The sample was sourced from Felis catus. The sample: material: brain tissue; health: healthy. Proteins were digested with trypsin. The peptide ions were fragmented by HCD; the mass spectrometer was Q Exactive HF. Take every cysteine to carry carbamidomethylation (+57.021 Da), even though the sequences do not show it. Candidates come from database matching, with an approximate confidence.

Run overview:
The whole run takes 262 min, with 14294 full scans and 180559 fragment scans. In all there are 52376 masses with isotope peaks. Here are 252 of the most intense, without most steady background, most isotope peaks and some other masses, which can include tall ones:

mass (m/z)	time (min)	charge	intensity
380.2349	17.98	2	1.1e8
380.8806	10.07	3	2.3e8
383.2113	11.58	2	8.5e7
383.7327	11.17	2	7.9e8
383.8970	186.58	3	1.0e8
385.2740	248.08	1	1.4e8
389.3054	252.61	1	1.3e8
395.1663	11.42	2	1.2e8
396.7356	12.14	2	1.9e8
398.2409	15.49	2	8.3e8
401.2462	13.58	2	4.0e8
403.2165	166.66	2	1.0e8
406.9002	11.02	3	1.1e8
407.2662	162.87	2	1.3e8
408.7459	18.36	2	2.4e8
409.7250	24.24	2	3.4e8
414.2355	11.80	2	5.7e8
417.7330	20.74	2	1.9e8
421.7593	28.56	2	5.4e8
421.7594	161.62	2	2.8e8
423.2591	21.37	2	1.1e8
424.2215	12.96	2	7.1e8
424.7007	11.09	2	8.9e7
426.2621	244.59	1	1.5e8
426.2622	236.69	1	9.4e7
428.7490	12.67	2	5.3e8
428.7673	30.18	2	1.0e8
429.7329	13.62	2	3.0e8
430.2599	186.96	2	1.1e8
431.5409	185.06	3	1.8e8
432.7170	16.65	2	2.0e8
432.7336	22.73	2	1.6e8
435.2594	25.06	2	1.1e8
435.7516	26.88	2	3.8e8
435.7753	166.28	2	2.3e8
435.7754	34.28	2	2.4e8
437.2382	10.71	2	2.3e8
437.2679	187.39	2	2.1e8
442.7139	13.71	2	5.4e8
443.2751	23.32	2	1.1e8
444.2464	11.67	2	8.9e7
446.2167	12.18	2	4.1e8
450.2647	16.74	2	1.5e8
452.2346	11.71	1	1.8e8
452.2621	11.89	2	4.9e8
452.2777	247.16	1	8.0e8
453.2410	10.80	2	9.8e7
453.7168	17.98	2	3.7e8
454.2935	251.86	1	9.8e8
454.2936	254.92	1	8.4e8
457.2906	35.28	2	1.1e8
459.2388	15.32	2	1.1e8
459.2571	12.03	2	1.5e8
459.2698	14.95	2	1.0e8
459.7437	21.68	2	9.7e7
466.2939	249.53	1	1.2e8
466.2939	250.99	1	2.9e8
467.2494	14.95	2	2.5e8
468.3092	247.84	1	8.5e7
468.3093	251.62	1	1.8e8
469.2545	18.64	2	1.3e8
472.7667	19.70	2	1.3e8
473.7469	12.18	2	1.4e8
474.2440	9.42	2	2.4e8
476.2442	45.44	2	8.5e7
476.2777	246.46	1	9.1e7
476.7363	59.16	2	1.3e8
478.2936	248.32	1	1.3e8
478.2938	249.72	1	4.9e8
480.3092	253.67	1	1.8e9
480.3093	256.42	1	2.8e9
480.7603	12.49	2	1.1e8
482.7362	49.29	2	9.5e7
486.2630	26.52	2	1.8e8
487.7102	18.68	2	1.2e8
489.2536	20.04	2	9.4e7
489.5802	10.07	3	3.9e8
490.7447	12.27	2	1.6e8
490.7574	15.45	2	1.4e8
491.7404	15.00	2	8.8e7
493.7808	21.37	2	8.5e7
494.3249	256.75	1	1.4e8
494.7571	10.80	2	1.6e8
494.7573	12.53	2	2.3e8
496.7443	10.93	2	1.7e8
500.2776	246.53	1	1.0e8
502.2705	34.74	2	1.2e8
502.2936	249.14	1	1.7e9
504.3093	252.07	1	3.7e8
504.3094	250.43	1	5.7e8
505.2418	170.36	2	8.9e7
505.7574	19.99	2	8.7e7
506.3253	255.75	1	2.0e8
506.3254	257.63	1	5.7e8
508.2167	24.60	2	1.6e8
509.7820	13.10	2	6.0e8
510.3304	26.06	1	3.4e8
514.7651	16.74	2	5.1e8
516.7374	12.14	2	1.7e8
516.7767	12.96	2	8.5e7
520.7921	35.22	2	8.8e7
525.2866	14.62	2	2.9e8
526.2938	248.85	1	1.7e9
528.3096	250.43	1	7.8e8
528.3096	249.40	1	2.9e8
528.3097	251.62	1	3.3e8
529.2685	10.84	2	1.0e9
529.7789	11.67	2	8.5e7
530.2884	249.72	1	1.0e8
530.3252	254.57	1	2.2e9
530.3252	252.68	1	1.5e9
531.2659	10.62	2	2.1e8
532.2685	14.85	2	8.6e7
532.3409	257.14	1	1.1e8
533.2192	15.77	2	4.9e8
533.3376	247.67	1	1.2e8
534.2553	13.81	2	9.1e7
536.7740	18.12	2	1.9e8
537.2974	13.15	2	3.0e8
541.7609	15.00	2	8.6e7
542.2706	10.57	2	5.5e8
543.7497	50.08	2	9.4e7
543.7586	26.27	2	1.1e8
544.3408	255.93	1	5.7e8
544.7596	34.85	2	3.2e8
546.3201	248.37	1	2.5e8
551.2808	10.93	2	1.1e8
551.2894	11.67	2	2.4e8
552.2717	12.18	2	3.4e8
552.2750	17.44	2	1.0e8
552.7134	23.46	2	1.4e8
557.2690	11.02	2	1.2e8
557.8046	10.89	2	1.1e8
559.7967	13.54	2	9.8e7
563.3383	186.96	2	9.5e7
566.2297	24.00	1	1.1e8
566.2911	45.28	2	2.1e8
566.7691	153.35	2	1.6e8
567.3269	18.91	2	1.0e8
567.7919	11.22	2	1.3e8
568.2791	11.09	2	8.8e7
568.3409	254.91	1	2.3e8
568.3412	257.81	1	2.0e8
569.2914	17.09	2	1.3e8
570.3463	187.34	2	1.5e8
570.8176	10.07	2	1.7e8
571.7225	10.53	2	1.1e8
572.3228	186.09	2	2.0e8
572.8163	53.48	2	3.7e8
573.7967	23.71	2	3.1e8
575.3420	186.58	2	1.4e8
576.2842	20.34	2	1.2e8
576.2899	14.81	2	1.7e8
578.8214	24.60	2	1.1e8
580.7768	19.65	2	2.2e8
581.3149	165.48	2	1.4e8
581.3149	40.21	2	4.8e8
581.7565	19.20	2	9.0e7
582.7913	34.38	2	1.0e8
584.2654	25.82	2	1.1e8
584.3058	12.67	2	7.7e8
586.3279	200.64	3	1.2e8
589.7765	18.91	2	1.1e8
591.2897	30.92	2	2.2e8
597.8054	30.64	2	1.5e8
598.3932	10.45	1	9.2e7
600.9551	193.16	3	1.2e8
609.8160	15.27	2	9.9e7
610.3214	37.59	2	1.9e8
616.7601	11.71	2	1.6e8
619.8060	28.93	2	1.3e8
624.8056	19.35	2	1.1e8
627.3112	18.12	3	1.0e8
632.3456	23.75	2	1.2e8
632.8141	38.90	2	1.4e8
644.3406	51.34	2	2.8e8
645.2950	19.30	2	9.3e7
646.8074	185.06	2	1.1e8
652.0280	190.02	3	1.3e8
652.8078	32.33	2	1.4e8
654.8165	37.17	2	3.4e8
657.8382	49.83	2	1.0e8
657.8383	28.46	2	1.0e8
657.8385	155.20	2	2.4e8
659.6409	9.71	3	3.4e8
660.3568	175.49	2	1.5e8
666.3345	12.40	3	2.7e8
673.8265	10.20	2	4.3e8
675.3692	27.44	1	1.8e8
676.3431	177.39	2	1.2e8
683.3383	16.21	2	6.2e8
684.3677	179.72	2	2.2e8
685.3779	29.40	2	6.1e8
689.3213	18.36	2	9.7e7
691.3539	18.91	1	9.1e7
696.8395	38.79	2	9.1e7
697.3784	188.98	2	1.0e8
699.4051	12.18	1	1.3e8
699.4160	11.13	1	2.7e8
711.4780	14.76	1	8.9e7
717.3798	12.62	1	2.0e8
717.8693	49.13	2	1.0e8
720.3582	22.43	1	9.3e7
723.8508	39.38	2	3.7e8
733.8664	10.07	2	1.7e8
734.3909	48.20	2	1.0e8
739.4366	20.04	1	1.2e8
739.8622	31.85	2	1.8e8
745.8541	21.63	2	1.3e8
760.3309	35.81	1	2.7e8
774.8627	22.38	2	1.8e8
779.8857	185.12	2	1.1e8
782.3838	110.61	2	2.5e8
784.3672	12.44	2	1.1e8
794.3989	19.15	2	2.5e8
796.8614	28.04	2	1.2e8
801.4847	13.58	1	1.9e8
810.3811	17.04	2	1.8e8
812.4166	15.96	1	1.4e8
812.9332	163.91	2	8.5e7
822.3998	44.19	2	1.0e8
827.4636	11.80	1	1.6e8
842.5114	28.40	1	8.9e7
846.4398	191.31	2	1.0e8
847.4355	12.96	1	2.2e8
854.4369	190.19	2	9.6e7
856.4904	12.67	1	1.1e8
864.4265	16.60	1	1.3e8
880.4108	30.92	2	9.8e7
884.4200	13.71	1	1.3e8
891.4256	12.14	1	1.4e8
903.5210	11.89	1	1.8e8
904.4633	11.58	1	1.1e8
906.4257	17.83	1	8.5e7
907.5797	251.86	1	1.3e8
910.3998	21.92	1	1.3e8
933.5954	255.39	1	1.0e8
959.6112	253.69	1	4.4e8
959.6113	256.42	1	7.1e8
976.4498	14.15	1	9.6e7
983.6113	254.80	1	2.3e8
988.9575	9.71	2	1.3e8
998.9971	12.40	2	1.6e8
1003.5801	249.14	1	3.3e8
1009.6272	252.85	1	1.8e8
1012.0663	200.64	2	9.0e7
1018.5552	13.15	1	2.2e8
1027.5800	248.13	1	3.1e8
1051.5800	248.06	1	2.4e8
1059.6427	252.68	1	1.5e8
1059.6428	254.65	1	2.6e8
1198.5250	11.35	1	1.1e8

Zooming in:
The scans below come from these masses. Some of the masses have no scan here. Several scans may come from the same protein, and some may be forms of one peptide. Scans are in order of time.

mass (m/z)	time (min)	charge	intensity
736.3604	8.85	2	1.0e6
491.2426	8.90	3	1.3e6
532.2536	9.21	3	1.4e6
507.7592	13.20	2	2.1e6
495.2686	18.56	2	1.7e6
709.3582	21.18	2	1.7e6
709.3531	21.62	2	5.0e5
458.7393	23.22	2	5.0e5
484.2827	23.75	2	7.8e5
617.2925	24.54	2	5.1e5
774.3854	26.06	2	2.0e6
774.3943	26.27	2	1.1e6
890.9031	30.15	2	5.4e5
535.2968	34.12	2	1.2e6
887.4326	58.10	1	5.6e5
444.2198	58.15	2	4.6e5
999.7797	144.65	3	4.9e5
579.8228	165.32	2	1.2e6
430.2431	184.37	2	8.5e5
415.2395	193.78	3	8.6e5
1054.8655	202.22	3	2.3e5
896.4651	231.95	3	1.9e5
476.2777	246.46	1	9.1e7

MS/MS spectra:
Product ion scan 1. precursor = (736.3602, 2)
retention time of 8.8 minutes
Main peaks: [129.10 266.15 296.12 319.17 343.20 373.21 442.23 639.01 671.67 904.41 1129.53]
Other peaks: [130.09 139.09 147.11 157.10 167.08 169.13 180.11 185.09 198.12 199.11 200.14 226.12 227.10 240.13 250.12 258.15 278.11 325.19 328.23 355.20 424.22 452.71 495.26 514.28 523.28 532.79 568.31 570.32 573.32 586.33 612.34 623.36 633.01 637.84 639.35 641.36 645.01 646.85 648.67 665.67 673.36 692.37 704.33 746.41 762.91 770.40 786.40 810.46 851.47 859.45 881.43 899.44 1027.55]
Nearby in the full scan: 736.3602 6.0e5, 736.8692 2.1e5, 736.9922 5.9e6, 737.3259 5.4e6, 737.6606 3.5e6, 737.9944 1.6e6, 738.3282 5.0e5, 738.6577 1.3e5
Assigned peaks: 319.17: y(3), 904.41: y(9), 452.71: y(9)++, 1129.53: y(11), 343.20: b(3), 568.31: b(5), 325.19: b(3)-H2O
Peptide: KVDPQPQSTGDGSR, probability 60%

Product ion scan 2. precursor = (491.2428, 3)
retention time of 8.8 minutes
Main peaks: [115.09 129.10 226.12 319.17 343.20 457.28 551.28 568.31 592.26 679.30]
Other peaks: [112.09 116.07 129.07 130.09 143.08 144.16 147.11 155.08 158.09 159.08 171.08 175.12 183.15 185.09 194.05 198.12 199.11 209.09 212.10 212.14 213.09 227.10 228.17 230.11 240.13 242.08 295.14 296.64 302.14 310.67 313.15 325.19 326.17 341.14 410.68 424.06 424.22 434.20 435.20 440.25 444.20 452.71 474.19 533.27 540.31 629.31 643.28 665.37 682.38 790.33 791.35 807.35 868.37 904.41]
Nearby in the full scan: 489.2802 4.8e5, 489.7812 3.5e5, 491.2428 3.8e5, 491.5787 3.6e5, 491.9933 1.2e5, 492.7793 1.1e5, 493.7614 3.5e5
Assigned peaks: 175.12: y(1), 319.17: y(3), 434.20: y(4), 592.26: y(6), 296.64: y(6)++, 679.30: y(7), 807.35: y(8), 904.41: y(9), 452.71: y(9)++, 228.17: b(2), 343.20: b(3), 440.25: b(4), 568.31: b(5), 665.37: b(6), 158.09: y(1)-NH3, 302.14: y(3)-NH3, 209.09: y(4)-NH3++, 474.19: y(5)-NH3, 790.33: y(8)-NH3, 444.20: y(9)-NH3++, 325.19: b(3)-H2O, 326.17: b(3)-NH3, 551.28: b(5)-NH3, 540.31: a(5), 159.08: internal TG, 185.09: internal DP-CO, 198.12: internal PQ-CO, 213.09: internal DP, 226.12: internal PQ, 295.14: internal PQS-H2O, 313.15: internal PQS, 341.14: internal DPQ, 112.09: imm. R-NH3
Peptide: KVDPQPQSTGDGSR, probability 99%

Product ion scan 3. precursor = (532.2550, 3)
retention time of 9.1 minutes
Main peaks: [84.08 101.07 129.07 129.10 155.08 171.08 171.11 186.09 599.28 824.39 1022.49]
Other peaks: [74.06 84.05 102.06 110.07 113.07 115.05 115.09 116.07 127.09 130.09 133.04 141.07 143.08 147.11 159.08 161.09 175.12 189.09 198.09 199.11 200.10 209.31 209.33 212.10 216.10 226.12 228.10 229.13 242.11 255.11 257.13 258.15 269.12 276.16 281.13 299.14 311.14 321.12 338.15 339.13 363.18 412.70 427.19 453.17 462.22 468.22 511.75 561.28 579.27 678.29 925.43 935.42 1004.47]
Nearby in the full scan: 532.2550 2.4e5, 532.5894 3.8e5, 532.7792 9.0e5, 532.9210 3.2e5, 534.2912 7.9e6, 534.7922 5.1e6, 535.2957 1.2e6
Assigned peaks: 147.11: y(1), 74.06: y(1)++, 276.16: y(2), 462.22: y(4), 599.28: y(5), 824.39: y(7), 412.70: y(7)++, 925.43: y(8), 1022.49: y(9), 511.75: y(9)++, 129.07: b(2), 200.10: b(3), 257.13: b(4), 129.10: y(1)-H2O, 130.09: y(1)-NH3, 258.15: y(2)-H2O, 101.07: a(2), 229.13: a(4), 115.05: internal GG, 115.09: internal AA-CO, 141.07: internal AS-H2O, 143.08: internal AA, 159.08: internal AS, 161.09: internal ST-CO, 171.08: internal ST-H2O, 171.11: internal TP-CO, 186.09: internal AGG, 189.09: internal ST, 198.09: internal GAS-H2O, 199.11: internal TP, 216.10: internal GAS, 226.12: internal PQ, 363.18: internal PQH, 453.17: internal HGEE, 561.28: internal PTPQH, 678.29: internal PQHGEE, 84.05: imm. E-H2O, 84.08: imm. K-NH3, 102.06: imm. E, 110.07: imm. H
Peptide: GAAGGASTPTPQHGEEK, probability 99%

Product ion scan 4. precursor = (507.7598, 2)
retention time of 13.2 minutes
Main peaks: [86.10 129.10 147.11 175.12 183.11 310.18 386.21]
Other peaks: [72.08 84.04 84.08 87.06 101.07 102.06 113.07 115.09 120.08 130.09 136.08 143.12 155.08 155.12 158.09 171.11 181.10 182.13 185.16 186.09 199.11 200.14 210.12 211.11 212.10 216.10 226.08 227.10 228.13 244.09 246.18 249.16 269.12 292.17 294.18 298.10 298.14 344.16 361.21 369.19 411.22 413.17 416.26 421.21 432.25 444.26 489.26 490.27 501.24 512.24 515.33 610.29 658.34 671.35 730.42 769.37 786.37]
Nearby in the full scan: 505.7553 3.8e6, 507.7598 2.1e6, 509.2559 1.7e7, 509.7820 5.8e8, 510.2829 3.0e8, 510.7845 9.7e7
Assigned peaks: 147.11: y(1), 246.18: y(2), 361.21: y(3), 432.25: y(4), 658.34: y(6), 228.13: b(2), 129.10: y(1)-H2O, 130.09: y(1)-NH3, 769.37: y(7)-H2O, 210.12: b(2)-H2O, 211.11: b(2)-NH3, 200.14: a(2), 298.14: internal PEA, 413.17: internal PEAD, 512.24: internal PEADV, 72.08: imm. V, 84.04: imm. E-H2O, 84.08: imm. K-NH3, 86.10: imm. L/I, 87.06: imm. N, 102.06: imm. E
Peptide: INEPEADVK, probability 98%

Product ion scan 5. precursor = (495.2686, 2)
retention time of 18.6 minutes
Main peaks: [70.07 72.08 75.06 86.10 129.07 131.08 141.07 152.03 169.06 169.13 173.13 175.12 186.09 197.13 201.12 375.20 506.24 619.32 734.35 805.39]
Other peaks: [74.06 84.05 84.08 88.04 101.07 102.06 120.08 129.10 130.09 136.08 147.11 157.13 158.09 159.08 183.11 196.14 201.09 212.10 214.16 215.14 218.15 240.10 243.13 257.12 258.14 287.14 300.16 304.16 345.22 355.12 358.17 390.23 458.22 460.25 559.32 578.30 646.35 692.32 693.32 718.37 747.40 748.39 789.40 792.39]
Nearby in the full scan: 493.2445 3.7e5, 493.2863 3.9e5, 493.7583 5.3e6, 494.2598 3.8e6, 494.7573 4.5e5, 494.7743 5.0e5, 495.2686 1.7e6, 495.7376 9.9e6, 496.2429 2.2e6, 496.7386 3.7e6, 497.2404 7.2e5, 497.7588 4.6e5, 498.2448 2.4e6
Assigned peaks: 147.11: y(1), 218.15: y(2), 390.23: y(4), 718.37: y(7), 159.08: b(2), 129.10: y(1)-H2O, 130.09: y(1)-NH3, 201.12: y(2)-NH3, 141.07: b(2)-H2O, 131.08: a(2), 72.08: imm. V, 74.06: imm. T, 84.08: imm. K-NH3, 86.10: imm. L/I, 88.04: imm. D
Peptide: SALNDVTAAK, probability 99%
Further peaks fit a co-eluting peptide: GQADLMAER, charge 2, m/z 495.73; its peaks: 175.12: y(1), 186.09: b(2), 257.12: b(3), 304.16: y(2), 375.20: y(3), 506.24: y(4), 619.32: y(5), 734.35: y(6), 805.39: y(7)

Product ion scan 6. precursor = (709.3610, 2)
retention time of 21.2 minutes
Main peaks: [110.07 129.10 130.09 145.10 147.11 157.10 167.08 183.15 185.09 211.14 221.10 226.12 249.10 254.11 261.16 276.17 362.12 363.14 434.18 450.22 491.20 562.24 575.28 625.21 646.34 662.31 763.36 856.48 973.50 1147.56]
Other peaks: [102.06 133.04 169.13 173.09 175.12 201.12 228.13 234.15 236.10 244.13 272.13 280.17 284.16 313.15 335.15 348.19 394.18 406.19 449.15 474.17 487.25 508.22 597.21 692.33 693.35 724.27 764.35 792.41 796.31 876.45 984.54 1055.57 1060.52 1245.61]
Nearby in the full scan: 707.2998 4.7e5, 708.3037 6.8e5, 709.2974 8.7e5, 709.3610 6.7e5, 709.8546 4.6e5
Assigned peaks: 147.11: y(1), 450.22: y(4), 646.34: y(6), 856.48: y(8), 984.54: y(10), 1055.57: y(11), 249.10: b(2), 363.14: b(3), 434.18: b(4), 491.20: b(5), 562.24: b(6), 129.10: y(1)-H2O, 130.09: y(1)-NH3, 474.17: b(5)-NH3, 221.10: a(2), 335.15: a(3), 406.19: a(4), 226.12: internal GAP, 284.16: internal PVS, 102.06: imm. E, 110.07: imm. H
Peptide: [-17.0265]-QHNAGAPLPVSSEK, probability 99%

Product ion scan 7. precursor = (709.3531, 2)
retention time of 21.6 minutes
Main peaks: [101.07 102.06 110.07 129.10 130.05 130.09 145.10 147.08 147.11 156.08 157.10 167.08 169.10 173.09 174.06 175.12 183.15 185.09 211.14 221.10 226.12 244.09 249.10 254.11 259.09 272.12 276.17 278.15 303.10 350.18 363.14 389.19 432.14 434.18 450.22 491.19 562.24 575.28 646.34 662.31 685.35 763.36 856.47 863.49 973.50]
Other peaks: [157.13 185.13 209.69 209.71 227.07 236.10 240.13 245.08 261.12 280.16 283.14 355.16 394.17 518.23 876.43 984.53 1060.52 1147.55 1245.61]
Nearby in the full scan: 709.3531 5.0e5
The same precursor as scan 6 and at about the same time. Recurring here: that scan's b(4), b(5), b(6), y(1), y(4), y(6), y(8) and y(10).
Assigned peaks: 147.11: y(1), 450.22: y(4), 646.34: y(6), 856.47: y(8), 984.53: y(10), 249.10: b(2), 363.14: b(3), 434.18: b(4), 491.19: b(5), 562.24: b(6), 129.10: y(1)-H2O, 130.09: y(1)-NH3, 221.10: a(2), 226.12: internal GAP, 101.07: imm. Q, 102.06: imm. E, 110.07: imm. H
Peptide: [-17.0265]-QHNAGAPLPVSSEK, probability 99%

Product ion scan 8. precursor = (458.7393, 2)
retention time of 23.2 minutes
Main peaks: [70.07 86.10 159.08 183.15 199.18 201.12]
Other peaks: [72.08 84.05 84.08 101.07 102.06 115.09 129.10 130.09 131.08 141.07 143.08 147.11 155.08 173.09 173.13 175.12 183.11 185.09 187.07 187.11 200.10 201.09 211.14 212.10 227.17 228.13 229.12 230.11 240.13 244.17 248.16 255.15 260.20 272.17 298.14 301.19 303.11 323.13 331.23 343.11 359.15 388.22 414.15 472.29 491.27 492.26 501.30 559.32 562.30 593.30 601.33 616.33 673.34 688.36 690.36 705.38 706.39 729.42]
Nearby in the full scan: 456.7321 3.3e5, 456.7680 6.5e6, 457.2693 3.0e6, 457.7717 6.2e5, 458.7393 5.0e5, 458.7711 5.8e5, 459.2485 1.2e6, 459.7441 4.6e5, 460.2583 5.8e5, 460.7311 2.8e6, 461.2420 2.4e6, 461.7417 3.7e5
Assigned peaks: 175.12: y(1), 272.17: y(2), 472.29: y(4), 601.33: y(5), 688.36: y(6), 229.12: b(2), 255.15: y(2)-NH3, 228.13: y(4)-NH3++, 298.14: b(3)-H2O, 201.12: a(2), 70.07: imm. P, 72.08: imm. V, 84.05: imm. E-H2O, 86.10: imm. L/I, 102.06: imm. E
Peptide: DLSETVPR, probability 70%; DLESLSPR, probability 5%
The fragments do not clearly separate these candidates.
Further peaks fit a co-eluting peptide: ADIDISGPK, charge 2, m/z 458.24; its peaks: 147.11: y(1), 187.07: b(2), 244.17: y(2), 301.19: y(3), 388.22: y(4), 501.30: y(5), 616.33: y(6)

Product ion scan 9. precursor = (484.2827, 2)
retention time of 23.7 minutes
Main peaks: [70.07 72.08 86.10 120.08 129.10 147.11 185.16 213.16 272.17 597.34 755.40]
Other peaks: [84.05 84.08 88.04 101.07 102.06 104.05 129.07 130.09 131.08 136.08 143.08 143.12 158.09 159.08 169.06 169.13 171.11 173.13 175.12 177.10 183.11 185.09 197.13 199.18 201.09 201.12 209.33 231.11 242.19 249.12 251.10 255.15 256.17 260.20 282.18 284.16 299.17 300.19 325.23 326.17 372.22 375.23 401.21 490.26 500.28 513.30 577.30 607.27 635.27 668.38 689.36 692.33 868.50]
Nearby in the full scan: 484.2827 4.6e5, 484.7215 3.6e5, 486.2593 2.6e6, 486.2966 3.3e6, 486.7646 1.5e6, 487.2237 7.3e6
Assigned peaks: 175.12: y(1), 272.17: y(2), 401.21: y(3), 500.28: y(4), 597.34: y(5), 299.17: y(5)++, 668.38: y(6), 755.40: y(7), 868.50: y(8), 213.16: b(2), 300.19: b(3), 158.09: y(1)-NH3, 255.15: y(2)-NH3, 282.18: b(3)-H2O, 185.16: a(2), 131.08: internal SA-CO, 159.08: internal SA, 169.13: internal PV-CO, 173.13: internal LS-CO, 183.11: internal LS-H2O, 197.13: internal PV, 201.12: internal LS, 326.17: internal PVE, 70.07: imm. P, 72.08: imm. V, 84.05: imm. E-H2O, 86.10: imm. L/I, 102.06: imm. E
Peptide: VLSAPVEPR, probability 99%

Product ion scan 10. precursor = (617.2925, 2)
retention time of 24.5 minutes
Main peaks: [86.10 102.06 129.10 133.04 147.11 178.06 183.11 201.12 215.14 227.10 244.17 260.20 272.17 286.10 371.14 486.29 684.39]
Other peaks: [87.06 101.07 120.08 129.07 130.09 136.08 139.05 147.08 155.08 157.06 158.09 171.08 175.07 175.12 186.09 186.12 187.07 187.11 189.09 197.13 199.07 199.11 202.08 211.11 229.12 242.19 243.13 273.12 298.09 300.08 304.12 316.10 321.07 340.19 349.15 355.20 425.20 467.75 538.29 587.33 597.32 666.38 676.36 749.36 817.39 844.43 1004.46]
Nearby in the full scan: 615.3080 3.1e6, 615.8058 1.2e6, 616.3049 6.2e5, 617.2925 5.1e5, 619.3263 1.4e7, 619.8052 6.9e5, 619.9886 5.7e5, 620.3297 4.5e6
Assigned peaks: 147.11: y(1), 244.17: y(2), 817.39: y(7), 175.07: b(2), 304.12: b(3), 129.10: y(1)-H2O, 130.09: y(1)-NH3, 355.20: y(3)-H2O, 157.06: b(2)-H2O, 286.10: b(3)-H2O, 147.08: a(2), 86.10: imm. L/I, 102.06: imm. E
Peptide: SSELTEDVEPK, probability 99%

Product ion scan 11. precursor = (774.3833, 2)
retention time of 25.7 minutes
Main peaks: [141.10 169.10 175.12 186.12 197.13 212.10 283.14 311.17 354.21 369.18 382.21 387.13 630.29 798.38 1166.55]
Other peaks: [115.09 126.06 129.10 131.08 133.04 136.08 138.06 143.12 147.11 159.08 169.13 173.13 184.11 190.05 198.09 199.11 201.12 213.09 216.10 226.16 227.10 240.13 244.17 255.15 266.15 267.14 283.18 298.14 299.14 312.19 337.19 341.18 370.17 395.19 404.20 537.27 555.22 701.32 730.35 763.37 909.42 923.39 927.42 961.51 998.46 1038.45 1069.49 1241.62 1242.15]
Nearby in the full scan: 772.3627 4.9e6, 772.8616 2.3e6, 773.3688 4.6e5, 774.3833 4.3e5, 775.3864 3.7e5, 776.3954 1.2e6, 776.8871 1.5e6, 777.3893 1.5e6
Assigned peaks: 147.11: y(1), 244.17: y(2), 404.20: y(3), 630.29: y(5), 798.38: y(7), 927.42: y(8), 998.46: y(9), 1069.49: y(10), 1166.55: y(11), 169.10: b(2), 283.14: b(3), 382.21: b(4), 129.10: y(1)-H2O, 226.16: y(2)-H2O, 909.42: y(8)-H2O, 730.35: y(14)-NH3++, 141.10: a(2), 255.15: a(3), 354.21: a(4), 169.13: internal VP-CO, 184.11: internal PN-CO, 197.13: internal VP, 199.11: internal EP-CO, 212.10: internal PN, 227.10: internal EP, 240.13: internal PAA, 266.15: internal PAP, 298.14: internal AEP, 311.17: internal PNV, 369.18: internal PAAE, 387.13: internal PEC, 395.19: internal EPAP, 537.27: internal PAAEPA, 555.22: internal PAPEC, 133.04: imm. C(cam)
Peptide: APNVPAAEPAPECPK, probability 99%

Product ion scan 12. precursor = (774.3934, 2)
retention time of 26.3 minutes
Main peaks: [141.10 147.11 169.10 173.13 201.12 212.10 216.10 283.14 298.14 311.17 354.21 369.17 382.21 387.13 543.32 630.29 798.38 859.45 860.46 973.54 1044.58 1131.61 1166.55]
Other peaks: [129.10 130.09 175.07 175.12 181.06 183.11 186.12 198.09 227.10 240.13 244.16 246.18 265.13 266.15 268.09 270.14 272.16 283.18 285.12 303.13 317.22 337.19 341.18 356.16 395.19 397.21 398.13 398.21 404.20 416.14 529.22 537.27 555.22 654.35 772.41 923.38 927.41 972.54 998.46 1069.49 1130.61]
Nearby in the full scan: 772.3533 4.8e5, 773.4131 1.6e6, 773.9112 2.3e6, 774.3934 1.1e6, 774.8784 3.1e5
The same precursor as scan 11. The peaks in common include that scan's b(4), y(1), y(2), y(3), y(5), y(7), y(9) and y(11).
Assigned peaks: 147.11: y(1), 244.16: y(2), 404.20: y(3), 630.29: y(5), 798.38: y(7), 998.46: y(9), 1166.55: y(11), 169.10: b(2), 283.14: b(3), 382.21: b(4), 129.10: y(1)-H2O, 130.09: y(1)-NH3, 265.13: b(3)-H2O, 141.10: a(2), 354.21: a(4), 240.13: internal PAA, 266.15: internal PAP, 298.14: internal AEP, 311.17: internal PNV, 387.13: internal PEC, 537.27: internal PAAEPA, 555.22: internal PAPEC
Peptide: APNVPAAEPAPECPK, probability 90%
Further peaks fit a co-eluting peptide: LSSQSAISTQPEAVK, charge 2, m/z 773.41; its peaks: 201.12: b(2), 246.18: y(2), 317.22: y(3), 543.32: y(5), 859.45: y(8), 972.54: y(9), 1130.61: y(11)

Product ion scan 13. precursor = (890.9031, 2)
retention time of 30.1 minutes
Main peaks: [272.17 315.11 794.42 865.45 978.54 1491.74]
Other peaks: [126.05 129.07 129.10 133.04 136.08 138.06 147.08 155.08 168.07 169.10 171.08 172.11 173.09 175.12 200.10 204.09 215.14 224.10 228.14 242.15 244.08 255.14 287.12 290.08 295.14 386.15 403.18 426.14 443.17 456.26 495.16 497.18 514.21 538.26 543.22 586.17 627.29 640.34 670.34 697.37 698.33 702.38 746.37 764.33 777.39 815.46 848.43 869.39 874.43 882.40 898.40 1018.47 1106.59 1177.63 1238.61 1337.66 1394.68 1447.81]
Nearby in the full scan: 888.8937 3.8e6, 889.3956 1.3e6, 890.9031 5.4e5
Assigned peaks: 175.12: y(1), 272.17: y(2), 456.26: y(4), 640.34: y(6), 697.37: y(7), 794.42: y(8), 865.45: y(9), 978.54: y(10), 1106.59: y(11), 1177.63: y(12), 1337.66: y(13), 1394.68: y(14), 1491.74: y(15), 746.37: y(15)++, 290.08: b(2), 255.14: y(2)-NH3, 777.39: y(8)-NH3, 848.43: y(9)-NH3, 426.14: b(4)-H2O, 586.17: b(5)-H2O, 882.40: parent-NH3++, 155.08: internal PG, 169.10: internal AP, 172.11: internal AQ-CO, 200.10: internal AQ, 242.15: internal QL, 315.11: internal CPG, 386.15: internal PGCA, 514.21: internal PGCAQ, 627.29: internal PGCAQL, 133.04: imm. C(cam)
Peptide: ECPGCAQLAPGPSPSPR, probability 99%

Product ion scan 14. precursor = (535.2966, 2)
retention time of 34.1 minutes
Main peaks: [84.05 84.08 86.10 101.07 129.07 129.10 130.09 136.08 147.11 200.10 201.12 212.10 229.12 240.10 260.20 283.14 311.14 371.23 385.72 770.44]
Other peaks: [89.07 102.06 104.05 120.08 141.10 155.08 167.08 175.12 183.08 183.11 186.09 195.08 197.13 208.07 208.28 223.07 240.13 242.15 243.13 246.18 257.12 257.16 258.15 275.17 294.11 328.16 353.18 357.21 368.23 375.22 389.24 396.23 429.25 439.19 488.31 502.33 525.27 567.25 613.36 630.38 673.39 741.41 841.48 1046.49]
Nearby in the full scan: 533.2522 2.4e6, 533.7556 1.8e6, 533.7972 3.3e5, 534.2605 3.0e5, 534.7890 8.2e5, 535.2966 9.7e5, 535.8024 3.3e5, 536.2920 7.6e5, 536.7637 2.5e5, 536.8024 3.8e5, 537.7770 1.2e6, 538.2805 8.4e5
Assigned peaks: 147.11: y(1), 246.18: y(2), 375.22: y(3), 488.31: y(4), 673.39: y(6), 770.44: y(7), 385.72: y(7)++, 841.48: y(8), 229.12: b(2), 129.10: y(1)-H2O, 130.09: y(1)-NH3, 357.21: y(3)-H2O, 201.12: a(2), 283.14: internal PGQ, 396.23: internal PGQI, 525.27: internal PGQIE, 84.05: imm. E-H2O, 84.08: imm. K-NH3, 86.10: imm. L/I, 101.07: imm. Q, 102.06: imm. E
Peptide: LDAPGQIEVK, probability 99%

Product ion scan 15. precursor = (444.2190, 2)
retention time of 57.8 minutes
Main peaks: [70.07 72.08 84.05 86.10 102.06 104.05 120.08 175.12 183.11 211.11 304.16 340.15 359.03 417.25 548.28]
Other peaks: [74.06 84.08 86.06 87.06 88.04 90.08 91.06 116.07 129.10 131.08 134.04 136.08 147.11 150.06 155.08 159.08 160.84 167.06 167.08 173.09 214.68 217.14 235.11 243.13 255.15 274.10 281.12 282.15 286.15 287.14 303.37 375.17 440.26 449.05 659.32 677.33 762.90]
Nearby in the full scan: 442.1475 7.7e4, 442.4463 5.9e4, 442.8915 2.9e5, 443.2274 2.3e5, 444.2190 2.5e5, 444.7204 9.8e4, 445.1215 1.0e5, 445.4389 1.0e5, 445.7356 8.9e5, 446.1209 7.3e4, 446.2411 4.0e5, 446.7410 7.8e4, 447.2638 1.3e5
Assigned peaks: 175.12: y(1), 304.16: y(2), 417.25: y(3), 548.28: y(4), 677.33: y(5), 211.11: b(2), 340.15: b(3), 286.15: y(2)-H2O, 287.14: y(2)-NH3, 659.32: y(5)-H2O, 84.05: a(1), 183.11: a(2), 243.13: internal LE, 72.08: imm. V, 86.10: imm. L/I, 102.06: imm. E, 104.05: imm. M
Peptide: [-17.0265]-QVEMLER, probability 99%

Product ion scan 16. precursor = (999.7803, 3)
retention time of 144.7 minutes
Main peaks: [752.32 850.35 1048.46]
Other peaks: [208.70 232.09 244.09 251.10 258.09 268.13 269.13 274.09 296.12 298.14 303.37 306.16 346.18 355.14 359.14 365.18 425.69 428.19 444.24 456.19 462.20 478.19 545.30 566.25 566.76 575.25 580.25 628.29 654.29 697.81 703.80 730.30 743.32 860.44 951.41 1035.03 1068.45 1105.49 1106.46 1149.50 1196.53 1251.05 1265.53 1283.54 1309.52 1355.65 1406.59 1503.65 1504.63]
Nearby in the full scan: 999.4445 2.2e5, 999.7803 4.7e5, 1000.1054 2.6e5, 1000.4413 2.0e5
Assigned peaks: 306.16: y(2), 850.35: y(7), 425.69: y(7)++, 951.41: y(8), 1048.46: y(9), 1149.50: y(10), 575.25: y(10)++, 1309.52: y(11), 1406.59: y(12), 703.80: y(12)++, 1503.65: y(13), 752.32: y(13)++, 251.10: b(2), 580.25: b(5), 1068.45: b(10), 1283.54: b(12), 566.25: y(10)-H2O++, 743.32: y(13)-H2O++, 346.18: b(3)-H2O, 1265.53: b(12)-H2O, 244.09: internal DQ, 258.09: internal PC, 355.14: internal PPC, 359.14: internal PCT, 456.19: internal PPCT, 654.29: internal PPCTPT
Peptide: YSLTDQTSGDQSPLPPCTPTPSCAEMR as its M+1 isotope, probability 90%

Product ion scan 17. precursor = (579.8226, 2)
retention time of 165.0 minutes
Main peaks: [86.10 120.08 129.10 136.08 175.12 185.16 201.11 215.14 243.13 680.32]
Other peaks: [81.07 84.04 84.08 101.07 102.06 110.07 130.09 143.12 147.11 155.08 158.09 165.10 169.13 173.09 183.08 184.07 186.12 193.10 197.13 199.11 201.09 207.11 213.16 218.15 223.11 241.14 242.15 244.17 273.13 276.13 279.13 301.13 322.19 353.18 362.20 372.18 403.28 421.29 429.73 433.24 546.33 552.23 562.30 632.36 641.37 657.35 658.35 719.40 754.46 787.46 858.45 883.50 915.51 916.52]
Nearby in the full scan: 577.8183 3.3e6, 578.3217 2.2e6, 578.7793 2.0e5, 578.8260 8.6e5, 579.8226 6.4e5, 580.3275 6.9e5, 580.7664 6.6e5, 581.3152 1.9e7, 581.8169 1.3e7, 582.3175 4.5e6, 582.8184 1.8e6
Assigned peaks: 147.11: y(1), 218.15: y(2), 362.20: y(4), 433.24: y(5), 546.33: y(6), 787.46: y(8), 916.52: y(9), 243.13: b(2), 372.18: b(3), 129.10: y(1)-H2O, 130.09: y(1)-NH3, 657.35: y(7)-NH3, 215.14: a(2), 242.15: internal LAG, 84.04: imm. E-H2O, 84.08: imm. K-NH3, 86.10: imm. L/I, 101.07: imm. Q, 102.06: imm. E
Peptide: LEELQLAGSAK, probability 99%

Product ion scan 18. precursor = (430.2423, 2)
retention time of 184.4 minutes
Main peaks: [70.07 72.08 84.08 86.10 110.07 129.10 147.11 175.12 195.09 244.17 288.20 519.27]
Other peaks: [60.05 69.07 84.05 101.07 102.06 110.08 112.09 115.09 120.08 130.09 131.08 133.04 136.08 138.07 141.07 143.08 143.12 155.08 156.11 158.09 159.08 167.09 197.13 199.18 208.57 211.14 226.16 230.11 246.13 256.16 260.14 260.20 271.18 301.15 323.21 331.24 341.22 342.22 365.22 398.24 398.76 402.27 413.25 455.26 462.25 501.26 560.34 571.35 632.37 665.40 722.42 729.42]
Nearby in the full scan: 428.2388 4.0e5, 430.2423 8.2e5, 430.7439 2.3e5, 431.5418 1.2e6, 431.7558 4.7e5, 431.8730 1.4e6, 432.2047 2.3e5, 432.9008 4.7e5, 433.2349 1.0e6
Assigned peaks: 147.11: y(1), 244.17: y(2), 341.22: y(3), 398.24: y(4), 455.26: y(5), 665.40: y(7), 722.42: y(8), 195.09: b(2), 462.25: b(5), 519.27: b(6), 260.14: b(6)++, 129.10: y(1)-H2O, 130.09: y(1)-NH3, 226.16: y(2)-H2O, 323.21: y(3)-H2O, 501.26: b(6)-H2O, 167.09: a(2), 155.08: internal GP, 211.14: internal PL, 70.07: imm. P, 84.08: imm. K-NH3, 86.10: imm. L/I, 110.07: imm. H
Peptide: HGPLGGPPK, probability 99%

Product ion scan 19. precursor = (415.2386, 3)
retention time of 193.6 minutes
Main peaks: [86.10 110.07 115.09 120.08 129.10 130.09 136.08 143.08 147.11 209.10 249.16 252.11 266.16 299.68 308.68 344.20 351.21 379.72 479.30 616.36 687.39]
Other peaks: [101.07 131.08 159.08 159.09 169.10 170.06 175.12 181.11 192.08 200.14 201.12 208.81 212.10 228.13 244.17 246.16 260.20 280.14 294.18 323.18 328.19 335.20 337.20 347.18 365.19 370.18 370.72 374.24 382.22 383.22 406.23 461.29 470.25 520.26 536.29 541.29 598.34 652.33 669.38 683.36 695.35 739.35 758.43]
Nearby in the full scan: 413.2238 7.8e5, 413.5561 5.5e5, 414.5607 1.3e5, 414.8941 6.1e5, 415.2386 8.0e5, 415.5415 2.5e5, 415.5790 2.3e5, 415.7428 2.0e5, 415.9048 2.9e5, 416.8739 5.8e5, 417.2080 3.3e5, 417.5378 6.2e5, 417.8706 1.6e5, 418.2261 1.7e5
Assigned peaks: 147.11: y(1), 131.08: y(2)++, 374.24: y(3), 616.36: y(5), 308.68: y(5)++, 687.39: y(6), 344.20: y(6)++, 201.12: b(2), 129.10: y(1)-H2O, 130.09: y(1)-NH3, 598.34: y(5)-H2O, 299.68: y(5)-H2O++, 669.38: y(6)-H2O, 335.20: y(6)-H2O++, 86.10: imm. L/I, 101.07: imm. Q
Peptide: ISQLDALELNK, probability 65%

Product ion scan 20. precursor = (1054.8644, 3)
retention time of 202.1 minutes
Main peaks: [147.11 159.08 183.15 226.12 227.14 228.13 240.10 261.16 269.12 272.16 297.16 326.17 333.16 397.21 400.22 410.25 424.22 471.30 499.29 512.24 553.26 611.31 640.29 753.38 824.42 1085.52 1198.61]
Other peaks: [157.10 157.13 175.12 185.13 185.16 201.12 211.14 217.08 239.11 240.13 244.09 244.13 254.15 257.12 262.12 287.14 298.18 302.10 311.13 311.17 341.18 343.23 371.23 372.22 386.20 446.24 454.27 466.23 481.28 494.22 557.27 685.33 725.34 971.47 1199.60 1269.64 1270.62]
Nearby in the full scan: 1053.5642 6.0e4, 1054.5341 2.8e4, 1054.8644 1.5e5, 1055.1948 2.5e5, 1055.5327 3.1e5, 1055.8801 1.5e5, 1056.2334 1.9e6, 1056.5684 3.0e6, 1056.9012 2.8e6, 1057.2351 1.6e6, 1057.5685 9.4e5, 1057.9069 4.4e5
Assigned peaks: 147.11: y(1), 261.16: y(2), 424.22: y(3), 553.26: y(4), 640.29: y(5), 753.38: y(6), 824.42: y(7), 971.47: y(8), 1085.52: y(9), 1198.61: y(10), 1269.64: y(11), 159.08: b(2), 272.16: b(3), 371.23: b(4), 499.29: b(6), 244.13: y(2)-NH3, 254.15: b(3)-H2O, 410.25: b(5)-H2O, 481.28: b(6)-H2O, 343.23: a(4), 471.30: a(6), 157.10: internal VG, 157.13: internal AL-CO, 183.15: internal PL-CO, 185.13: internal AL, 201.12: internal LS, 211.14: internal PL, 217.08: internal SE, 226.12: internal GAP, 228.13: internal VQ, 244.09: internal NE, 257.12: internal QQ, 262.12: internal NF, 302.10: internal DAD, 326.17: internal PLD, 333.16: internal NFA, 397.21: internal APLD, 446.24: internal ALNF, 512.24: internal PLDAD, 611.31: internal PLDADV
Peptide: SALVGAPLDADVNEEGVQQALNFALSEYNK, probability 99%

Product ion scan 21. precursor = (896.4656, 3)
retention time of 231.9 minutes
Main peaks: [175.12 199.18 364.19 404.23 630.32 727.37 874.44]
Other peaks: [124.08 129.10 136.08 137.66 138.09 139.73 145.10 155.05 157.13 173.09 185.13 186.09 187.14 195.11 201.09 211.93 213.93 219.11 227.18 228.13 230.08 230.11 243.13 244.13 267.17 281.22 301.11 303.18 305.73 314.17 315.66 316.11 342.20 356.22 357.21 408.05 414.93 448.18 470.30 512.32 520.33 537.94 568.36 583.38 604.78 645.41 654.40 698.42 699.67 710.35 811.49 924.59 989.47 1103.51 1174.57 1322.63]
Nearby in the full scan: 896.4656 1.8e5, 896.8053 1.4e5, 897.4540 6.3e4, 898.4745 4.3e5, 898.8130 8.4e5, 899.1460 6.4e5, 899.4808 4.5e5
Assigned peaks: 175.12: y(1), 303.18: y(2), 404.23: y(3), 630.32: y(5), 315.66: y(5)++, 727.37: y(6), 364.19: y(6)++, 874.44: y(7), 989.47: y(8), 1103.51: y(9), 1174.57: y(10), 227.18: b(2), 470.30: b(5), 583.38: b(6), 924.59: b(9), 710.35: y(6)-NH3, 199.18: a(2), 157.13: internal IA-CO, 173.09: internal AE-CO, 185.13: internal IA, 186.09: internal AN, 195.11: internal PP, 201.09: internal AE, 219.11: internal FA, 230.08: internal ND, 230.11: internal TQ, 243.13: internal LE, 244.13: internal SGV, 301.11: internal AND, 314.17: internal IAE, 342.20: internal LEV, 356.22: internal ILE, 357.21: internal LSGV, 448.18: internal FAND
Peptide: ILSGVILEVIAEEFANDFPPETQR, probability 99%

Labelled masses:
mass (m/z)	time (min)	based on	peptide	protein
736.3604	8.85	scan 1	KVDPQPQSTGDGSR (uncertain)	EPS15L1, if the peptide is right
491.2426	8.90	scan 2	KVDPQPQSTGDGSR	EPS15L1
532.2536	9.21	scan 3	GAAGGASTPTPQHGEEK	LZTS3
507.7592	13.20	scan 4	INEPEADVK	LTN1
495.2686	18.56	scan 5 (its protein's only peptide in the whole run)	SALNDVTAAK	TTC4 (rests on one peptide)
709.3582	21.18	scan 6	[-17.0265]-QHNAGAPLPVSSEK	EXOC1
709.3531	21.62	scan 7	[-17.0265]-QHNAGAPLPVSSEK	EXOC1
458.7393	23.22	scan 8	DLSETVPR (uncertain)	MTM1, if the peptide is right
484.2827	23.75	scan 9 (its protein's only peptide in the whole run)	VLSAPVEPR	PTPRN2 (rests on one peptide)
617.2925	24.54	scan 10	SSELTEDVEPK	EPS15L1
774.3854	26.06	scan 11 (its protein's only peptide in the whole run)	APNVPAAEPAPECPK	AK2 (rests on one peptide)
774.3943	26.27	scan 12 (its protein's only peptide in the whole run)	APNVPAAEPAPECPK	AK2 (rests on one peptide)
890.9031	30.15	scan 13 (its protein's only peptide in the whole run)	ECPGCAQLAPGPSPSPR	NSMF (rests on one peptide)
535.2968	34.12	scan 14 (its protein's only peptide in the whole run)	LDAPGQIEVK	TNC (rests on one peptide)
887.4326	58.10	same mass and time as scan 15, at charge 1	[-17.0265]-QVEMLER	IQSEC1
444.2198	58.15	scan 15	[-17.0265]-QVEMLER	IQSEC1
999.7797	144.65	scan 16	YSLTDQTSGDQSPLPPCTPTPSCAEMR as its M+1 isotope	PTPN11
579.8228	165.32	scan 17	LEELQLAGSAK	MTM1
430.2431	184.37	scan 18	HGPLGGPPK	IQSEC1
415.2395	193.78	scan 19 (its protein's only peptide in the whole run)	ISQLDALELNK (uncertain)	PEX2, if the peptide is right (rests on one peptide)
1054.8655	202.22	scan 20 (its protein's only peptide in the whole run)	SALVGAPLDADVNEEGVQQALNFALSEYNK	CST3 (rests on one peptide)
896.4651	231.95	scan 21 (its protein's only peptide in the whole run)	ILSGVILEVIAEEFANDFPPETQR	CYGB (rests on one peptide)
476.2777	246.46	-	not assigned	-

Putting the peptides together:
- Scans 2 and 10: 2 peptides of Trans-golgi network protein 2 (EPS15L1, A0ABI7W0I8). These scans cover residues 107-120 and 468-478 of its 589 residues. Scan 1 may belong here too.
- Scans 15 and 18: 2 peptides of SEC7 domain-containing protein (IQSEC1, A0ABI7WTW2). These scans cover residues 143-149 and 443-451 of its 1159 residues.